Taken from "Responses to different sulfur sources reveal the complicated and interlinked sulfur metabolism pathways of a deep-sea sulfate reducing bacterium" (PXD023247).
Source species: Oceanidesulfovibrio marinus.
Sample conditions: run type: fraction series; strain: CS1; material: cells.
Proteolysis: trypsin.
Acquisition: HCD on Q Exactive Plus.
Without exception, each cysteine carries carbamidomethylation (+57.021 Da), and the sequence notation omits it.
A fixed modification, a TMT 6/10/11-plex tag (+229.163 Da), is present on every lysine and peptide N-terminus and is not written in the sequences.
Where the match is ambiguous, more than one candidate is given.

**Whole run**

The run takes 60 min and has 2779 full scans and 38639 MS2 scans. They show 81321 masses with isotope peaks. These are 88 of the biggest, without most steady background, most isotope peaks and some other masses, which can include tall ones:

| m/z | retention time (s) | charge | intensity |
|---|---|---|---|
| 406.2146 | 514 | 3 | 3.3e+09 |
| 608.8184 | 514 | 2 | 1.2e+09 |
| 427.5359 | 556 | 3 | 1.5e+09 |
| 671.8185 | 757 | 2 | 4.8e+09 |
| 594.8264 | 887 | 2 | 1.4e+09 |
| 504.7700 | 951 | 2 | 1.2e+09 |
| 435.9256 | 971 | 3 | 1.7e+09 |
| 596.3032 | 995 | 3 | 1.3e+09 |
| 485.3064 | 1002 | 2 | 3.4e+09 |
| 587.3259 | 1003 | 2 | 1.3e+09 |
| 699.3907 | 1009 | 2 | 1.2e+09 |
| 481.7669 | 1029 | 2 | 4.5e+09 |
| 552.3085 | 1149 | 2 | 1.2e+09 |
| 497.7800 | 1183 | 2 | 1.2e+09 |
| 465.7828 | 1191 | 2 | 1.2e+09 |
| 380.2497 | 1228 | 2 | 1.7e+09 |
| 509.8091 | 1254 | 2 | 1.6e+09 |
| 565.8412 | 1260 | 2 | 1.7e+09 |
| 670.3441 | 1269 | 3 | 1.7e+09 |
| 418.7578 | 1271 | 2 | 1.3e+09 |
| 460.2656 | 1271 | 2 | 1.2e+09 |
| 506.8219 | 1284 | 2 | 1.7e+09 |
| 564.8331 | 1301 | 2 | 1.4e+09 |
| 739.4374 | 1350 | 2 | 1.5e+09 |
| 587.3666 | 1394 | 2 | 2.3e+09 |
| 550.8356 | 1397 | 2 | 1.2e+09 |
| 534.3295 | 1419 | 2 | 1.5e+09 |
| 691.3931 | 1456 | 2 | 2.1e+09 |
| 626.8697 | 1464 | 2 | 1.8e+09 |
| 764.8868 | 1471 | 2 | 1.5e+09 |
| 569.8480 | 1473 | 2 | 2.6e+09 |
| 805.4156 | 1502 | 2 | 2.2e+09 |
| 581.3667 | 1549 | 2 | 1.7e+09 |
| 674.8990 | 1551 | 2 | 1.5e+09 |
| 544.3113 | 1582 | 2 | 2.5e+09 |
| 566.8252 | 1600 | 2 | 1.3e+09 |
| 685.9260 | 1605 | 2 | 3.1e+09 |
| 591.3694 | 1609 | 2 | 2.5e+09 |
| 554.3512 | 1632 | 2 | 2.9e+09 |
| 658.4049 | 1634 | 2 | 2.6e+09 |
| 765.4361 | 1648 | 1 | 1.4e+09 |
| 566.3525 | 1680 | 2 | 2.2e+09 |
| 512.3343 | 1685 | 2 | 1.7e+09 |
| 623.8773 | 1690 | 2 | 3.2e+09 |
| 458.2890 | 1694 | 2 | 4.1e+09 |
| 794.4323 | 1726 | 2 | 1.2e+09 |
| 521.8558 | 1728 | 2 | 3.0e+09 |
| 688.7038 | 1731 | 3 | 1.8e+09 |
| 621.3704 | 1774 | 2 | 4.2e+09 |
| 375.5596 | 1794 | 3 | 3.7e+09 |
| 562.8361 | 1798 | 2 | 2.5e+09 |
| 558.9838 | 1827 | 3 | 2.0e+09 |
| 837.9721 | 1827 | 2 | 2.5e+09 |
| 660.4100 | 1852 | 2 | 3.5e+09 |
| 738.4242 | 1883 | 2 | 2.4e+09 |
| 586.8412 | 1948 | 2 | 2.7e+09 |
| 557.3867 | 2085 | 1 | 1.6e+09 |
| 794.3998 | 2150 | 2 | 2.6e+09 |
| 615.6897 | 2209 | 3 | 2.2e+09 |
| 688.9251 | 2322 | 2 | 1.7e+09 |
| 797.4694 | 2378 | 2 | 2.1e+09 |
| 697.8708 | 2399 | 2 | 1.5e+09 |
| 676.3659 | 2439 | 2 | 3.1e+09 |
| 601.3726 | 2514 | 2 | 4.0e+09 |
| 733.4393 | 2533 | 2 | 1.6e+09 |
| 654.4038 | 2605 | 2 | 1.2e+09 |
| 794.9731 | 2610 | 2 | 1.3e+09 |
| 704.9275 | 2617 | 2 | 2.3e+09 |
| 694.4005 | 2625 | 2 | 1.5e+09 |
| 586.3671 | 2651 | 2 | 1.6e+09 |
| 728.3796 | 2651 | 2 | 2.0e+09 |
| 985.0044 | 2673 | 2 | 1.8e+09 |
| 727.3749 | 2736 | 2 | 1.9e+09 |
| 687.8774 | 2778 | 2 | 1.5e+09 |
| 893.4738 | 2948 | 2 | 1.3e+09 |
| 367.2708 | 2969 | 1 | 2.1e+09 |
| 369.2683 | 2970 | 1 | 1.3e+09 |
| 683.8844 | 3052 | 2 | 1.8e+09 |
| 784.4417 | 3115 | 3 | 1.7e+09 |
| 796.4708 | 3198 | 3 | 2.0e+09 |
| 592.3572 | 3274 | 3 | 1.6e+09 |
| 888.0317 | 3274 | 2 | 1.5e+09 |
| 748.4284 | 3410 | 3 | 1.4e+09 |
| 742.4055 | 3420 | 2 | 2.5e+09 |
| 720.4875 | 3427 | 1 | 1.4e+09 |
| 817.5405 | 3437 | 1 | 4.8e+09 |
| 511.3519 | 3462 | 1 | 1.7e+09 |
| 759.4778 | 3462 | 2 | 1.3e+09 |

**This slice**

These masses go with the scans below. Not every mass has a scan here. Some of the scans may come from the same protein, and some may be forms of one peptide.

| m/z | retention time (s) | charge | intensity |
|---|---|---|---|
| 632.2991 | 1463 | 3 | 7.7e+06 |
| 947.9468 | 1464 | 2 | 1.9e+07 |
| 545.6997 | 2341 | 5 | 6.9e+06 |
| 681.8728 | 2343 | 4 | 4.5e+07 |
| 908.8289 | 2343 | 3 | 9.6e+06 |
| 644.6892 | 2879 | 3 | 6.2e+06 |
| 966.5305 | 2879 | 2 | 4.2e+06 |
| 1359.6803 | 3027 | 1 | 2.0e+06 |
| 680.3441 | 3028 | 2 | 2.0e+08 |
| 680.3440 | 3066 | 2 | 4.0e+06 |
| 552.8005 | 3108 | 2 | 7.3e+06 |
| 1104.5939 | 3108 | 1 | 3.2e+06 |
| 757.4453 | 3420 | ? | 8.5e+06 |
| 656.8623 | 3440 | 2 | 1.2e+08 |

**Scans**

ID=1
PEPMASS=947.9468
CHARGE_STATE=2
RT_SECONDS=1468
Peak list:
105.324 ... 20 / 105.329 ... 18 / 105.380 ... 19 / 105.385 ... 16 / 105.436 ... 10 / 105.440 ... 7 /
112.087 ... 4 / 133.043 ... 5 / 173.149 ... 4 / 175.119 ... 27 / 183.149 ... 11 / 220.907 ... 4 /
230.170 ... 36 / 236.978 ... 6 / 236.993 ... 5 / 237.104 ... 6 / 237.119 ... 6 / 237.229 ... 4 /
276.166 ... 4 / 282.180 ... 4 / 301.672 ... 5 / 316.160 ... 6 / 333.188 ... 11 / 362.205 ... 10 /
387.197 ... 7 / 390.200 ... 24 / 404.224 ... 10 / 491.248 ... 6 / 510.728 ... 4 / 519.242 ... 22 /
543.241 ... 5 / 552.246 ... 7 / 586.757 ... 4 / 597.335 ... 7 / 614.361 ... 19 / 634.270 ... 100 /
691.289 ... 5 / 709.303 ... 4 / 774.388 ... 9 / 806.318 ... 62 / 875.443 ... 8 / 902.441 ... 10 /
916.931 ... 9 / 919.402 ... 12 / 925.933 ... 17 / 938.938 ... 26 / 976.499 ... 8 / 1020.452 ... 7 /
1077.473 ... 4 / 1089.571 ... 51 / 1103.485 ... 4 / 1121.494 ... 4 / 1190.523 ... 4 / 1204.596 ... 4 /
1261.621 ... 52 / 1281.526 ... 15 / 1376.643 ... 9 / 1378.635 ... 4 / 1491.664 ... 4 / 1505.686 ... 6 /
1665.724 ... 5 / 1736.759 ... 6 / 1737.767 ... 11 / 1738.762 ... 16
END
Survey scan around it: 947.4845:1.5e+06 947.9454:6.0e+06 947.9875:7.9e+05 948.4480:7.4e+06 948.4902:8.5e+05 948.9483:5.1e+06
Suggested sequence: CEDGDLTTCPIAGTR
Estimated confidence: 99%
Interpreted peaks: 112.087 is Imm-R-NH3; 133.043 is Imm-C(cam); 175.119 is y1; 230.170 is intact tag; 276.166 is y2; 282.180 is int. PIA; 316.160 is y3-NH3; 333.188 is y3; 362.205 is a1; 387.197 is y4-NH3; 390.200 is b1; 404.224 is y4; 491.248 is a2; 519.242 is b2; 597.335 is y6-NH3; 614.361 is y6; 634.270 is b3; 691.289 is b4; 774.388 is y7; 806.318 is b5; 875.443 is y8; 919.402 is b6; 938.938 is parent-H2O^2+; 1020.452 is b7; 1089.571 is y10; 1103.485 is b8-H2O; 1121.494 is b8; 1204.596 is y11; 1261.621 is y12; 1281.526 is b9; 1376.643 is y13; 1491.664 is b11; 1505.686 is y14

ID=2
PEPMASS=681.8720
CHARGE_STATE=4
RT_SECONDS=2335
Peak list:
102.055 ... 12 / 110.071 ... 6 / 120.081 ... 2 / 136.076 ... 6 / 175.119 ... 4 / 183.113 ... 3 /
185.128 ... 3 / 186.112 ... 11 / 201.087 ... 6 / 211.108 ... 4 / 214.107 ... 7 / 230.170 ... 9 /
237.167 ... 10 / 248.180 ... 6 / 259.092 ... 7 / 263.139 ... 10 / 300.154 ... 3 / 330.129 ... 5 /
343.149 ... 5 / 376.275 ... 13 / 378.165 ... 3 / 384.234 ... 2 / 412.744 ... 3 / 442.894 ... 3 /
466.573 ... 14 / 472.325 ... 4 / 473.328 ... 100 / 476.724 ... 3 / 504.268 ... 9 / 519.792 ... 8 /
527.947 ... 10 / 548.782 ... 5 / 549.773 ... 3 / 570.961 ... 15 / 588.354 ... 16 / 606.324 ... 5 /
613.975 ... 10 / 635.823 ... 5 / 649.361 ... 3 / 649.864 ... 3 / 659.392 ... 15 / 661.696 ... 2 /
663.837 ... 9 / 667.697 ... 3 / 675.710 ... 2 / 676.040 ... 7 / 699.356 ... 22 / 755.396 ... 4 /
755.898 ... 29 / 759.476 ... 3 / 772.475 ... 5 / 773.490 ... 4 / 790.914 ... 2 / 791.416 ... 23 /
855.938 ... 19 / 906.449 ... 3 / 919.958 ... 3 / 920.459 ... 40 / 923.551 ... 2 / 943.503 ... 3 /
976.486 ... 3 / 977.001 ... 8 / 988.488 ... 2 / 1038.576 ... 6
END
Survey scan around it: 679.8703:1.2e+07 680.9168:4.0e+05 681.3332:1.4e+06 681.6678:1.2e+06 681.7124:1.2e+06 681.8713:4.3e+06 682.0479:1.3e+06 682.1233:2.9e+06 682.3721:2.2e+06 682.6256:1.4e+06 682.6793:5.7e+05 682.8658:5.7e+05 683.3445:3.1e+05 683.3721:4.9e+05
Suggested sequence: GKDHAEDDALAEELLADPK
Estimated confidence: 99%
Interpreted peaks: 102.055 is Imm-E; 110.071 is Imm-H; 185.128 is int. AL; 201.087 is int. AE; 230.170 is intact tag; 237.167 is y2^2+; 259.092 is int. EE; 300.154 is int. DAL; 330.129 is int. AEE; 376.275 is y1; 442.894 is b8^3+; 466.573 is b9^3+; 473.328 is y2; 504.268 is b10^3+; 527.947 is b11^3+; 570.961 is b12^3+; 588.354 is y3; 606.324 is b7^2+; 613.975 is b13^3+; 659.392 is y4; 663.837 is b8^2+; 699.356 is b9^2+; 755.898 is b10^2+; 759.476 is b3; 772.475 is y5; 791.416 is b11^2+; 855.938 is b12^2+; 906.449 is y15-NH3^2+; 920.459 is b13^2+; 977.001 is b14^2+

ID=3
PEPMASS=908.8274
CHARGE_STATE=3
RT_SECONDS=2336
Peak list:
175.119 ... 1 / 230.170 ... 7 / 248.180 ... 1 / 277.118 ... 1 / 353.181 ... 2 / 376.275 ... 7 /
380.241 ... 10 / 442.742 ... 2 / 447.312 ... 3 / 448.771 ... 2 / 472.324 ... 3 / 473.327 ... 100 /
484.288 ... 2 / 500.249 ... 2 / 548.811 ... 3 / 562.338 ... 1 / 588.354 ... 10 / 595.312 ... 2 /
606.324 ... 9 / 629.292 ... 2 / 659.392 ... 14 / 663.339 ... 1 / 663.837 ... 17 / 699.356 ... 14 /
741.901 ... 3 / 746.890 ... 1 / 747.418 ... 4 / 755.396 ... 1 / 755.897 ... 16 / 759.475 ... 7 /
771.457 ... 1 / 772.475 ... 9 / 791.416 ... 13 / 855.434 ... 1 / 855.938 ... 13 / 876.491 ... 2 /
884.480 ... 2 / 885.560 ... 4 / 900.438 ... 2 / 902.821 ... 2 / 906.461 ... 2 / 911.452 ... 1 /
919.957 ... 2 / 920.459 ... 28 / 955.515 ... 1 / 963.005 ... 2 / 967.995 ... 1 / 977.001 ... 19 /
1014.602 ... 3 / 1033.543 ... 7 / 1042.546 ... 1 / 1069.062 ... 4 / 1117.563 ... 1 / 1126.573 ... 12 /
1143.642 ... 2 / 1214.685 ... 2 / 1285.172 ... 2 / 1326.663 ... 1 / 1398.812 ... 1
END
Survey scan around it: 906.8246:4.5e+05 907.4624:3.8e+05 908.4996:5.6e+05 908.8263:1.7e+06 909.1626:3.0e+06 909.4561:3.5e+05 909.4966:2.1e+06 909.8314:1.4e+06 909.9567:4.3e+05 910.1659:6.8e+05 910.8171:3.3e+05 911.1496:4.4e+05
Same neutral mass as scan 2, at another charge and at about the same time. The peaks in common include scan 2's b12^2+, b13^2+, b14^2+, y1, y2, y3, y4 and y5.
Suggested sequence: GKDHAEDDALAEELLADPK
Estimated confidence: 98%
Interpreted peaks: 230.170 is intact tag; 376.275 is y1; 380.241 is b3^2+; 448.771 is b4^2+; 473.327 is y2; 484.288 is b5^2+; 548.811 is b6^2+; 588.354 is y3; 606.324 is b7^2+; 659.392 is y4; 663.837 is b8^2+; 699.356 is b9^2+; 746.890 is b10-H2O^2+; 755.897 is b10^2+; 759.475 is b3; 772.475 is y5; 791.416 is b11^2+; 855.938 is b12^2+; 885.560 is y6; 902.821 is parent-H2O^3+; 906.461 is y15-NH3^2+; 911.452 is b13-H2O^2+; 920.459 is b13^2+; 967.995 is b14-H2O^2+; 977.001 is b14^2+; 1014.602 is y7; 1033.543 is b15^2+; 1069.062 is b16^2+; 1117.563 is b17-H2O^2+; 1126.573 is b17^2+; 1143.642 is y8; 1214.685 is y9; 1326.663 is b8; 1398.812 is y11

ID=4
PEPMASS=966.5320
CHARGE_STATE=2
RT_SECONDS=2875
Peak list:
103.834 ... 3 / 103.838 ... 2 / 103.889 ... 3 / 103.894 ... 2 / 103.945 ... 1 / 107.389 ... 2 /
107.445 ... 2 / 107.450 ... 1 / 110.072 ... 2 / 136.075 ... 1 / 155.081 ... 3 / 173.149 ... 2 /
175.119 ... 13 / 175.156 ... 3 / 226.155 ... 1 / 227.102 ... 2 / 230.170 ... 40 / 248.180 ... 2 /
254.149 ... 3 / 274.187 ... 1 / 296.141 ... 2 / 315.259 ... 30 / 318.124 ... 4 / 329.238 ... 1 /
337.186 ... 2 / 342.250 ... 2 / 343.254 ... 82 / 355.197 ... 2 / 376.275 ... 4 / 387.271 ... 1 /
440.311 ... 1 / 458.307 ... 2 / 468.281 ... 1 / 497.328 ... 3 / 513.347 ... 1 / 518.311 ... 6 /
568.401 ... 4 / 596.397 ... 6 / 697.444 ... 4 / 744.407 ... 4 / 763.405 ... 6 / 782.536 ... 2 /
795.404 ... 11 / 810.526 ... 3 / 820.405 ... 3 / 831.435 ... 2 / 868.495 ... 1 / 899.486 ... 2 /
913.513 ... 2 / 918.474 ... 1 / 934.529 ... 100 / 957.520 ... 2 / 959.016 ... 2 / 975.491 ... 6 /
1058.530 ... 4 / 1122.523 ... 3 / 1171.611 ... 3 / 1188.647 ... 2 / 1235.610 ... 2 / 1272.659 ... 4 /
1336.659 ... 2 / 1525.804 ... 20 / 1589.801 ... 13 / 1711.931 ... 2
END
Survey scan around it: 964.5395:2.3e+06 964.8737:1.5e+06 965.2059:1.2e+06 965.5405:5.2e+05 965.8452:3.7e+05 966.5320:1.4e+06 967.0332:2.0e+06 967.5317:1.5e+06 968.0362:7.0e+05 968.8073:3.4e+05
Suggested sequence: LPGVTLM[Oxidation]GSSPEMLVR
Estimated confidence: 99%
Interpreted peaks: 155.081 is int. PG; 175.119 is y1; 227.102 is int. PE; 230.170 is intact tag; 254.149 is int. PGV; 274.187 is y2; 315.259 is a1; 343.254 is b1; 355.197 is int. PGVT; 387.271 is y3; 440.311 is b2; 468.281 is int. PGVTL; 497.328 is b3; 518.311 is y4; 568.401 is a4; 596.397 is b4; 697.444 is b5; 744.407 is y6; 763.405 is y15-CH4SO^2+; 782.536 is a6; 795.404 is y15^2+; 810.526 is b6; 831.435 is y7; 918.474 is y8; 934.529 is parent-CH4SO^2+; 957.520 is parent-H2O^2+; 975.491 is y9; 1058.530 is y10-CH4SO; 1122.523 is y10; 1171.611 is y11-CH4SO; 1188.647 is b10; 1235.610 is y11; 1272.659 is y12-CH4SO; 1336.659 is y12; 1525.804 is y15-CH4SO; 1589.801 is y15

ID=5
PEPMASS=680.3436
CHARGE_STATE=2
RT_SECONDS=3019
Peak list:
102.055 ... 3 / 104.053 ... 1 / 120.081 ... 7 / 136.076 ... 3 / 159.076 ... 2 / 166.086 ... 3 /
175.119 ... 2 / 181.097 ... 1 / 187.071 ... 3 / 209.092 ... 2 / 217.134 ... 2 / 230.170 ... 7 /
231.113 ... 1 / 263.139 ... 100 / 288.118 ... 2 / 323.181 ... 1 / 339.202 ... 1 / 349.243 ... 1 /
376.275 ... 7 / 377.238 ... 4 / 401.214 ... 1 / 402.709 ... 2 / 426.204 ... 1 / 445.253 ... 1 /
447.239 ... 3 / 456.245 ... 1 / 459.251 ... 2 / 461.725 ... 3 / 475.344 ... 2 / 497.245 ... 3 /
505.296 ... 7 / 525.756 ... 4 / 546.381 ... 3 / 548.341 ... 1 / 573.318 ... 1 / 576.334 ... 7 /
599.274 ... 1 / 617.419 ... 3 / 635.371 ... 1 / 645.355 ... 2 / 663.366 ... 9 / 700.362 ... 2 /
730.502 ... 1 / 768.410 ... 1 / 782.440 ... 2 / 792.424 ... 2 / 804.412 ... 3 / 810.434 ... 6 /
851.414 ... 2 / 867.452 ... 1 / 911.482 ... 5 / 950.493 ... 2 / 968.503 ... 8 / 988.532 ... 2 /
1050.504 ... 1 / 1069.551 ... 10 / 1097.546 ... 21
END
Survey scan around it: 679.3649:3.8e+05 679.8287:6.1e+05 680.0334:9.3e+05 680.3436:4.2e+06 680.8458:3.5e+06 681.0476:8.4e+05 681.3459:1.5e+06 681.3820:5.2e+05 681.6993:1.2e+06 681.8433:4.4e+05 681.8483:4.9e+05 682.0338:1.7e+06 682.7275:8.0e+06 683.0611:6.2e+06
Suggested sequence: FQASFTGEPF
Estimated confidence: 99%
Interpreted peaks: 102.055 is Imm-E; 120.081 is Imm-F; 159.076 is int. AS; 166.086 is y1; 187.071 is int. GE; 230.170 is intact tag; 263.139 is y2; 288.118 is int. TGE; 349.243 is a1; 377.238 is b1; 505.296 is b2; 548.341 is a3; 576.334 is b3; 635.371 is a4; 645.355 is b4-H2O; 663.366 is b4; 782.440 is a5; 792.424 is b5-H2O; 810.434 is b5; 911.482 is b6; 950.493 is b7-H2O; 968.503 is b7; 1069.551 is a8; 1097.546 is b8

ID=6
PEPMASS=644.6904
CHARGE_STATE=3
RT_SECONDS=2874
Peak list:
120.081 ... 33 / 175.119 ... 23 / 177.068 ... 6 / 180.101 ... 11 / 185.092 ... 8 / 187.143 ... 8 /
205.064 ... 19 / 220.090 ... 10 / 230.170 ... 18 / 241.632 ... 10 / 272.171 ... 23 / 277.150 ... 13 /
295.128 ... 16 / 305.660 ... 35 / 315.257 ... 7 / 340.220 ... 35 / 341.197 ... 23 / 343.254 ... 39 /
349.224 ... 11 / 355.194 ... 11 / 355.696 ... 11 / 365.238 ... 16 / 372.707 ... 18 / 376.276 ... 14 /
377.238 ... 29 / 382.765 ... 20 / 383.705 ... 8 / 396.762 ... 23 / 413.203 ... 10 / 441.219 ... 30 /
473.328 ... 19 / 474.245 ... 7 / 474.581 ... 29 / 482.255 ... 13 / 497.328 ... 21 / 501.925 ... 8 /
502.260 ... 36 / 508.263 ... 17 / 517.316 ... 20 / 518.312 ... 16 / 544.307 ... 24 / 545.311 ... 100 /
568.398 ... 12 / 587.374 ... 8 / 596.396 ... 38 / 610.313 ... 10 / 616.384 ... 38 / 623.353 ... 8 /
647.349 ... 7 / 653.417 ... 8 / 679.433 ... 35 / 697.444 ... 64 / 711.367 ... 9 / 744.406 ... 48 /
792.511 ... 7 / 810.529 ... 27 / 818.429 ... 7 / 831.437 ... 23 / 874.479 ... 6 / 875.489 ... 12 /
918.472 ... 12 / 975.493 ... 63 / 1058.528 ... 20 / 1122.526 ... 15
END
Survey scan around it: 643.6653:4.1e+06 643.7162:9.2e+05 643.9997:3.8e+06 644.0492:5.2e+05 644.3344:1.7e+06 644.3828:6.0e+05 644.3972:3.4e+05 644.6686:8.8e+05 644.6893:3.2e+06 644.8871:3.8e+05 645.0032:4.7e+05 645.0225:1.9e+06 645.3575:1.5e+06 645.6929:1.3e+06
The same neutral mass as scan 4, in a different charge state and at about the same time. Shared peaks include scan 4's b6, y1, y4, y6, y7, y8, y9 and y10.
Suggested sequence: LPGVTLM[Oxidation]GSSPEMLVR
Estimated confidence: 99%
Interpreted peaks: 175.119 is y1; 230.170 is intact tag; 315.257 is a1; 343.254 is b1; 355.194 is int. PGVT; 372.707 is y6^2+; 497.328 is b3; 518.312 is y4; 568.398 is a4; 596.396 is b4; 623.353 is parent-CH4SO^3+; 647.349 is y5; 679.433 is b5-H2O; 697.444 is b5; 744.406 is y6; 792.511 is b6-H2O; 810.529 is b6; 831.437 is y7; 918.472 is y8; 975.493 is y9; 1058.528 is y10-CH4SO; 1122.526 is y10

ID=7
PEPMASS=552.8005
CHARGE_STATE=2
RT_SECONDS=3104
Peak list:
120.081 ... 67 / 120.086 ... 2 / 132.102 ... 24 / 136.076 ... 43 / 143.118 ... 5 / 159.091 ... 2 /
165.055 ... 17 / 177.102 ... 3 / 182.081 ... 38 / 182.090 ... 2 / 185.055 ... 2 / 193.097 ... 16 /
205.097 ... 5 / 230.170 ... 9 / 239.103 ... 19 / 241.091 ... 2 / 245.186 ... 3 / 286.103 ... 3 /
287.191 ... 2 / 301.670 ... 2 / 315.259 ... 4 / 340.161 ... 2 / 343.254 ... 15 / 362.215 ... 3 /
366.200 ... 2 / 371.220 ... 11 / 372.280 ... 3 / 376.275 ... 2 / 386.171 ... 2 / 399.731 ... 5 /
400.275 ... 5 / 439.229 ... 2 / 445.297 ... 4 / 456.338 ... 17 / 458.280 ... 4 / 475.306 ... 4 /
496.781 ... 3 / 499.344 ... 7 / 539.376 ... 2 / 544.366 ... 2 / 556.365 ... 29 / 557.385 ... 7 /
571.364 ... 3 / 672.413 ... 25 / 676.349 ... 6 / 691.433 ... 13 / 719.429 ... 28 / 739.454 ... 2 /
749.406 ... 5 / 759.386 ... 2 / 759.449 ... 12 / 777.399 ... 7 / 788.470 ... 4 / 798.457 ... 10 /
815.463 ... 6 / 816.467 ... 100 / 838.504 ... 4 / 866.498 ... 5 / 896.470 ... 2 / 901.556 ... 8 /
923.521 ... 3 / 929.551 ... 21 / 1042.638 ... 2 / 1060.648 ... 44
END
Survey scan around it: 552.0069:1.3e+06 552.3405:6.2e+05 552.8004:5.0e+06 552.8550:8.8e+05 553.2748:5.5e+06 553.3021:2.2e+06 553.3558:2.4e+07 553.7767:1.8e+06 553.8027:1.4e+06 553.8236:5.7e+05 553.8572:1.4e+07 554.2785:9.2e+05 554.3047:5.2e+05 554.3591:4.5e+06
Suggested sequence: GLVGYFGY
Estimated confidence: 99%
Interpreted peaks: 120.081 is Imm-F; 136.076 is Imm-Y; 182.081 is y1; 230.170 is intact tag; 239.103 is y2; 287.191 is b1; 372.280 is a2; 386.171 is y3; 400.275 is b2; 499.344 is b3; 556.365 is b4; 691.433 is a5; 719.429 is b5; 838.504 is a6; 866.498 is b6; 923.521 is b7

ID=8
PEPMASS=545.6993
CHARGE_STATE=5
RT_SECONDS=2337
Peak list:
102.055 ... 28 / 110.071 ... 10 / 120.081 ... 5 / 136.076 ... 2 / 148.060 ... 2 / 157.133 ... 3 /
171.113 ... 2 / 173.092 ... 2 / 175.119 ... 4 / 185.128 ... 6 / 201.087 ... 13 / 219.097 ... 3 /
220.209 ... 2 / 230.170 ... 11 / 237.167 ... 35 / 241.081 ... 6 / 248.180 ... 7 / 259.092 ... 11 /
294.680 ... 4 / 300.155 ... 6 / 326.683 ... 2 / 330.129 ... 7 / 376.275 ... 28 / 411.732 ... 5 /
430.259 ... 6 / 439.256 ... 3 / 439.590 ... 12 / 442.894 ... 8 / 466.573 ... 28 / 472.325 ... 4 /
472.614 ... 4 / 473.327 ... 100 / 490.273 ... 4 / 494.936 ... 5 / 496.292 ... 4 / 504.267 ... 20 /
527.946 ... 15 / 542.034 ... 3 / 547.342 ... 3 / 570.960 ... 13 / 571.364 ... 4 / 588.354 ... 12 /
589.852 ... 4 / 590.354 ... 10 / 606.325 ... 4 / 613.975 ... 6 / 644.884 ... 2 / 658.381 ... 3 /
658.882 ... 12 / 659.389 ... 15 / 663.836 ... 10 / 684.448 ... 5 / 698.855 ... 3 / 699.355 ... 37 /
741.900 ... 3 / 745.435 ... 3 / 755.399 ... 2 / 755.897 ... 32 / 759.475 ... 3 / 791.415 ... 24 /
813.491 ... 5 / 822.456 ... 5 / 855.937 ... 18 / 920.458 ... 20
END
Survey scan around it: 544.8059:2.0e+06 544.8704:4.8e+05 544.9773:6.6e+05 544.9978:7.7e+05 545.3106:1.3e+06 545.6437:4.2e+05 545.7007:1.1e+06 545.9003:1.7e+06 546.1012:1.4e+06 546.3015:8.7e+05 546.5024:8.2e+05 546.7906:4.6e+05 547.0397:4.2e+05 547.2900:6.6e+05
Same neutral mass as scan 3, at another charge and at about the same time. The peaks in common include that scan's b10^2+, b11^2+, b12^2+, b13^2+, y1, y2, y3 and y4.
Suggested sequence: GKDHAEDDALAEELLADPK
Estimated confidence: 99%
Interpreted peaks: 102.055 is Imm-E; 110.071 is Imm-H; 157.133 is int. AL-CO; 173.092 is int. AE-CO; 185.128 is int. AL; 201.087 is int. AE; 230.170 is intact tag; 237.167 is y2^2+; 241.081 is int. EE-H2O; 259.092 is int. EE; 294.680 is y3^2+; 300.155 is int. DAL; 330.129 is int. AEE; 376.275 is y1; 442.894 is b8^3+; 466.573 is b9^3+; 473.327 is y2; 504.267 is b10^3+; 527.946 is b11^3+; 570.960 is b12^3+; 588.354 is y3; 606.325 is b7^2+; 613.975 is b13^3+; 659.389 is y4; 663.836 is b8^2+; 699.355 is b9^2+; 755.897 is b10^2+; 759.475 is b3; 791.415 is b11^2+; 855.937 is b12^2+; 920.458 is b13^2+

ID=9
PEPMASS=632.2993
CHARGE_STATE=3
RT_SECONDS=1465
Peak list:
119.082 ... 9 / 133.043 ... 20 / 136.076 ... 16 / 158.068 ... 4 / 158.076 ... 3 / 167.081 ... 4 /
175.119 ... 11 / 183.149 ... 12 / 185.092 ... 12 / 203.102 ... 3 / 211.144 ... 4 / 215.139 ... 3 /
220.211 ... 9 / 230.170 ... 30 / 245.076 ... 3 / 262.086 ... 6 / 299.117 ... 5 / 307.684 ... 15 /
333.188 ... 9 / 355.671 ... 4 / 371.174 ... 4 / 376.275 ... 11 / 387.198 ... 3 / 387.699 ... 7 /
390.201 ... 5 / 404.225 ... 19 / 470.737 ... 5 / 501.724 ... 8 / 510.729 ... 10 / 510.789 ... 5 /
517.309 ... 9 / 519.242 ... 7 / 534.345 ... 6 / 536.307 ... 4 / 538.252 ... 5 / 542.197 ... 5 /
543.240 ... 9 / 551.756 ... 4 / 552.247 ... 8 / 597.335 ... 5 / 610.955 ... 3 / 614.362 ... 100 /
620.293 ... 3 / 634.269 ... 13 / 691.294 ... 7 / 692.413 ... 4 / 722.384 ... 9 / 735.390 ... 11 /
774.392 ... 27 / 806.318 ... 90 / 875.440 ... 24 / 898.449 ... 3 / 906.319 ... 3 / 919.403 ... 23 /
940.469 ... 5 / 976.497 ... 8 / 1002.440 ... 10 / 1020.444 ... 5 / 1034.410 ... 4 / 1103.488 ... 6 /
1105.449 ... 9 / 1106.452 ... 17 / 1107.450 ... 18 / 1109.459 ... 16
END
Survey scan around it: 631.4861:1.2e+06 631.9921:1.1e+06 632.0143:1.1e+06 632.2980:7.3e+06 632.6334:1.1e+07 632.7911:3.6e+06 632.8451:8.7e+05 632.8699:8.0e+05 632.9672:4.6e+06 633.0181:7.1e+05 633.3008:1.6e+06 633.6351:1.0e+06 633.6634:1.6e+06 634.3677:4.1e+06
Same neutral mass as scan 1, in a different charge state and at about the same time. Recurring here: scan 1's b6, b7, y1, y3, y4, y6, y7 and y8.
Suggested sequence: CEDGDLTTCPIAGTR
Estimated confidence: 99%
Interpreted peaks: 133.043 is Imm-C(cam); 175.119 is y1; 183.149 is int. PI-CO; 185.092 is int. TT-H2O; 203.102 is int. TT; 211.144 is int. PI; 215.139 is int. LT; 230.170 is intact tag; 245.076 is int. ED; 262.086 is int. TC; 307.684 is y6^2+; 333.188 is y3; 371.174 is int. CPI; 387.198 is y4-NH3; 387.699 is y7^2+; 390.201 is b1; 404.225 is y4; 517.309 is y5; 519.242 is b2; 597.335 is y6-NH3; 614.362 is y6; 634.269 is b3; 691.294 is b4; 774.392 is y7; 806.318 is b5; 875.440 is y8; 919.403 is b6; 1002.440 is b7-H2O; 1020.444 is b7; 1103.488 is b8-H2O

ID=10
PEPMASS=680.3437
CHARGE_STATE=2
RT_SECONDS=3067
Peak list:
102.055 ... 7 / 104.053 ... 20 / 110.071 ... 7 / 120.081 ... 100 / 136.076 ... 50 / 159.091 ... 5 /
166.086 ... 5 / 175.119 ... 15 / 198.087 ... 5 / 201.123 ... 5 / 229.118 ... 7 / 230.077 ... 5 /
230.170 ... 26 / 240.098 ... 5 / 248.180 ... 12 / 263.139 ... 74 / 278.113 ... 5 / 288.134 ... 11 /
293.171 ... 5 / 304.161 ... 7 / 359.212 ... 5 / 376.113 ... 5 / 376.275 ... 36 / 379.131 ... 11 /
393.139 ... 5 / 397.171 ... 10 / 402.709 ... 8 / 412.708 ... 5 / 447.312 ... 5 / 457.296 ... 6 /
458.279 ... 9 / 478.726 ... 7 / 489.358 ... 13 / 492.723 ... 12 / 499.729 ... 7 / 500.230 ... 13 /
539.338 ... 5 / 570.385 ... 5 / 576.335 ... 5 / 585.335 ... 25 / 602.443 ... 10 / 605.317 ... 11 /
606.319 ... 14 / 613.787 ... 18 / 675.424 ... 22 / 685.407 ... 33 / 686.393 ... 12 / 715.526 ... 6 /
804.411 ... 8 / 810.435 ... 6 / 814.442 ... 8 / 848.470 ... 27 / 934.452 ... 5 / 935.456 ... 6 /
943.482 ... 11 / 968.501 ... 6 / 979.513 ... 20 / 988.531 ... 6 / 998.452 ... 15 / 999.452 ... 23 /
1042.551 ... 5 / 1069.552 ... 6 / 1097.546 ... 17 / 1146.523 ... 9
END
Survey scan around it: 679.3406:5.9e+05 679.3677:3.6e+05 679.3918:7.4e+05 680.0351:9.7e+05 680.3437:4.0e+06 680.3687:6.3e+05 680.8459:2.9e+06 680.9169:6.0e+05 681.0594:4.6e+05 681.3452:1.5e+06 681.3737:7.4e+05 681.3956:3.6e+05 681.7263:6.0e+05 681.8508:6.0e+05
The same precursor as scan 5. The peaks in common include scan 5's b3, b5, b7, b8, y1 and y2.
Suggested sequence: FQASFTGEPF
Estimated confidence: 99%
Interpreted peaks: 102.055 is Imm-E; 120.081 is Imm-F; 166.086 is y1; 230.170 is intact tag; 263.139 is y2; 576.335 is b3; 810.435 is b5; 968.501 is b7; 1069.552 is a8; 1097.546 is b8

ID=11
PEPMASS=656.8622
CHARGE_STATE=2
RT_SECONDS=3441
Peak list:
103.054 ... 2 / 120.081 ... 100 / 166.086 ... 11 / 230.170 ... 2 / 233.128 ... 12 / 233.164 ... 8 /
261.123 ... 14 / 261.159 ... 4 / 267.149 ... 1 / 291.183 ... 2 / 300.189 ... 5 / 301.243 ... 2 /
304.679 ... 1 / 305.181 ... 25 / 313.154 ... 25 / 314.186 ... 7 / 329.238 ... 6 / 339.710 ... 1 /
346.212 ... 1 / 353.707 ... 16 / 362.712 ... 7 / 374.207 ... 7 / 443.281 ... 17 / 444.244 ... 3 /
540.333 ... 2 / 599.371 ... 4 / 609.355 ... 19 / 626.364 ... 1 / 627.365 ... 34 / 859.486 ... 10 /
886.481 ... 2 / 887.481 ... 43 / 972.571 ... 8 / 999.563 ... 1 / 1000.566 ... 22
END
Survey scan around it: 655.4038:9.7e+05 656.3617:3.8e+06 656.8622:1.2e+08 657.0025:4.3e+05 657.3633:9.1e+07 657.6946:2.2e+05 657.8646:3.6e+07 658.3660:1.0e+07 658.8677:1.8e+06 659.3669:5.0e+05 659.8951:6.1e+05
Suggested sequence: VNPSPYLFF
Estimated confidence: 99%
Interpreted peaks: 120.081 is Imm-F; 166.086 is y1; 230.170 is intact tag; 233.128 is int. PY-CO; 233.164 is int. LF-CO; 261.123 is int. PY; 261.159 is int. LF; 301.243 is a1; 313.154 is y2; 329.238 is b1; 374.207 is int. PYL; 443.281 is b2; 540.333 is b3; 599.371 is a4; 609.355 is b4-H2O; 627.365 is b4; 859.486 is a6; 887.481 is b6; 972.571 is a7; 1000.566 is b7

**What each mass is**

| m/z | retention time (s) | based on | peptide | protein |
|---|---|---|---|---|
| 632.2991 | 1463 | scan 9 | CEDGDLTTCPIAGTR | Anthranilate synthase component I family protein (A0A6P1ZKA9) |
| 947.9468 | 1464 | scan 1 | CEDGDLTTCPIAGTR | Anthranilate synthase component I family protein (A0A6P1ZKA9) |
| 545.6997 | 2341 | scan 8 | GKDHAEDDALAEELLADPK | Anthranilate synthase component I family protein (A0A6P1ZKA9) |
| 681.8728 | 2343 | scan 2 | GKDHAEDDALAEELLADPK | Anthranilate synthase component I family protein (A0A6P1ZKA9) |
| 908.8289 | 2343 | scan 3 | GKDHAEDDALAEELLADPK | Anthranilate synthase component I family protein (A0A6P1ZKA9) |
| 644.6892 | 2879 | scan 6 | LPGVTLM[Oxidation]GSSPEMLVR | Anthranilate synthase component I family protein (A0A6P1ZKA9) |
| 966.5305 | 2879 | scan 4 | LPGVTLM[Oxidation]GSSPEMLVR | Anthranilate synthase component I family protein (A0A6P1ZKA9) |
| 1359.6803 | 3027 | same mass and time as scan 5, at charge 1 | FQASFTGEPF | Anthranilate synthase component I family protein (A0A6P1ZKA9) |
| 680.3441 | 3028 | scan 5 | FQASFTGEPF | Anthranilate synthase component I family protein (A0A6P1ZKA9) |
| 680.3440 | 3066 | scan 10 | FQASFTGEPF | Anthranilate synthase component I family protein (A0A6P1ZKA9) |
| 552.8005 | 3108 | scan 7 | GLVGYFGY | Anthranilate synthase component I family protein (A0A6P1ZKA9) |
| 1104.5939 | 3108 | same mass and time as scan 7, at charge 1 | GLVGYFGY | Anthranilate synthase component I family protein (A0A6P1ZKA9) |
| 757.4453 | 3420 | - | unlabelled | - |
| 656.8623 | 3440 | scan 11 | VNPSPYLFF | Anthranilate synthase component I family protein (A0A6P1ZKA9) |

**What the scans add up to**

- Scans 1, 2, 3, 4, 5, 6, 7, 8, 9, 10 and 11: 6 peptides of Anthranilate synthase component I family protein (DQK91_05025, A0A6P1ZKA9). These scans cover residues 114-121, 224-233, 242-250, 253-283 and 286-304 of its 472 residues.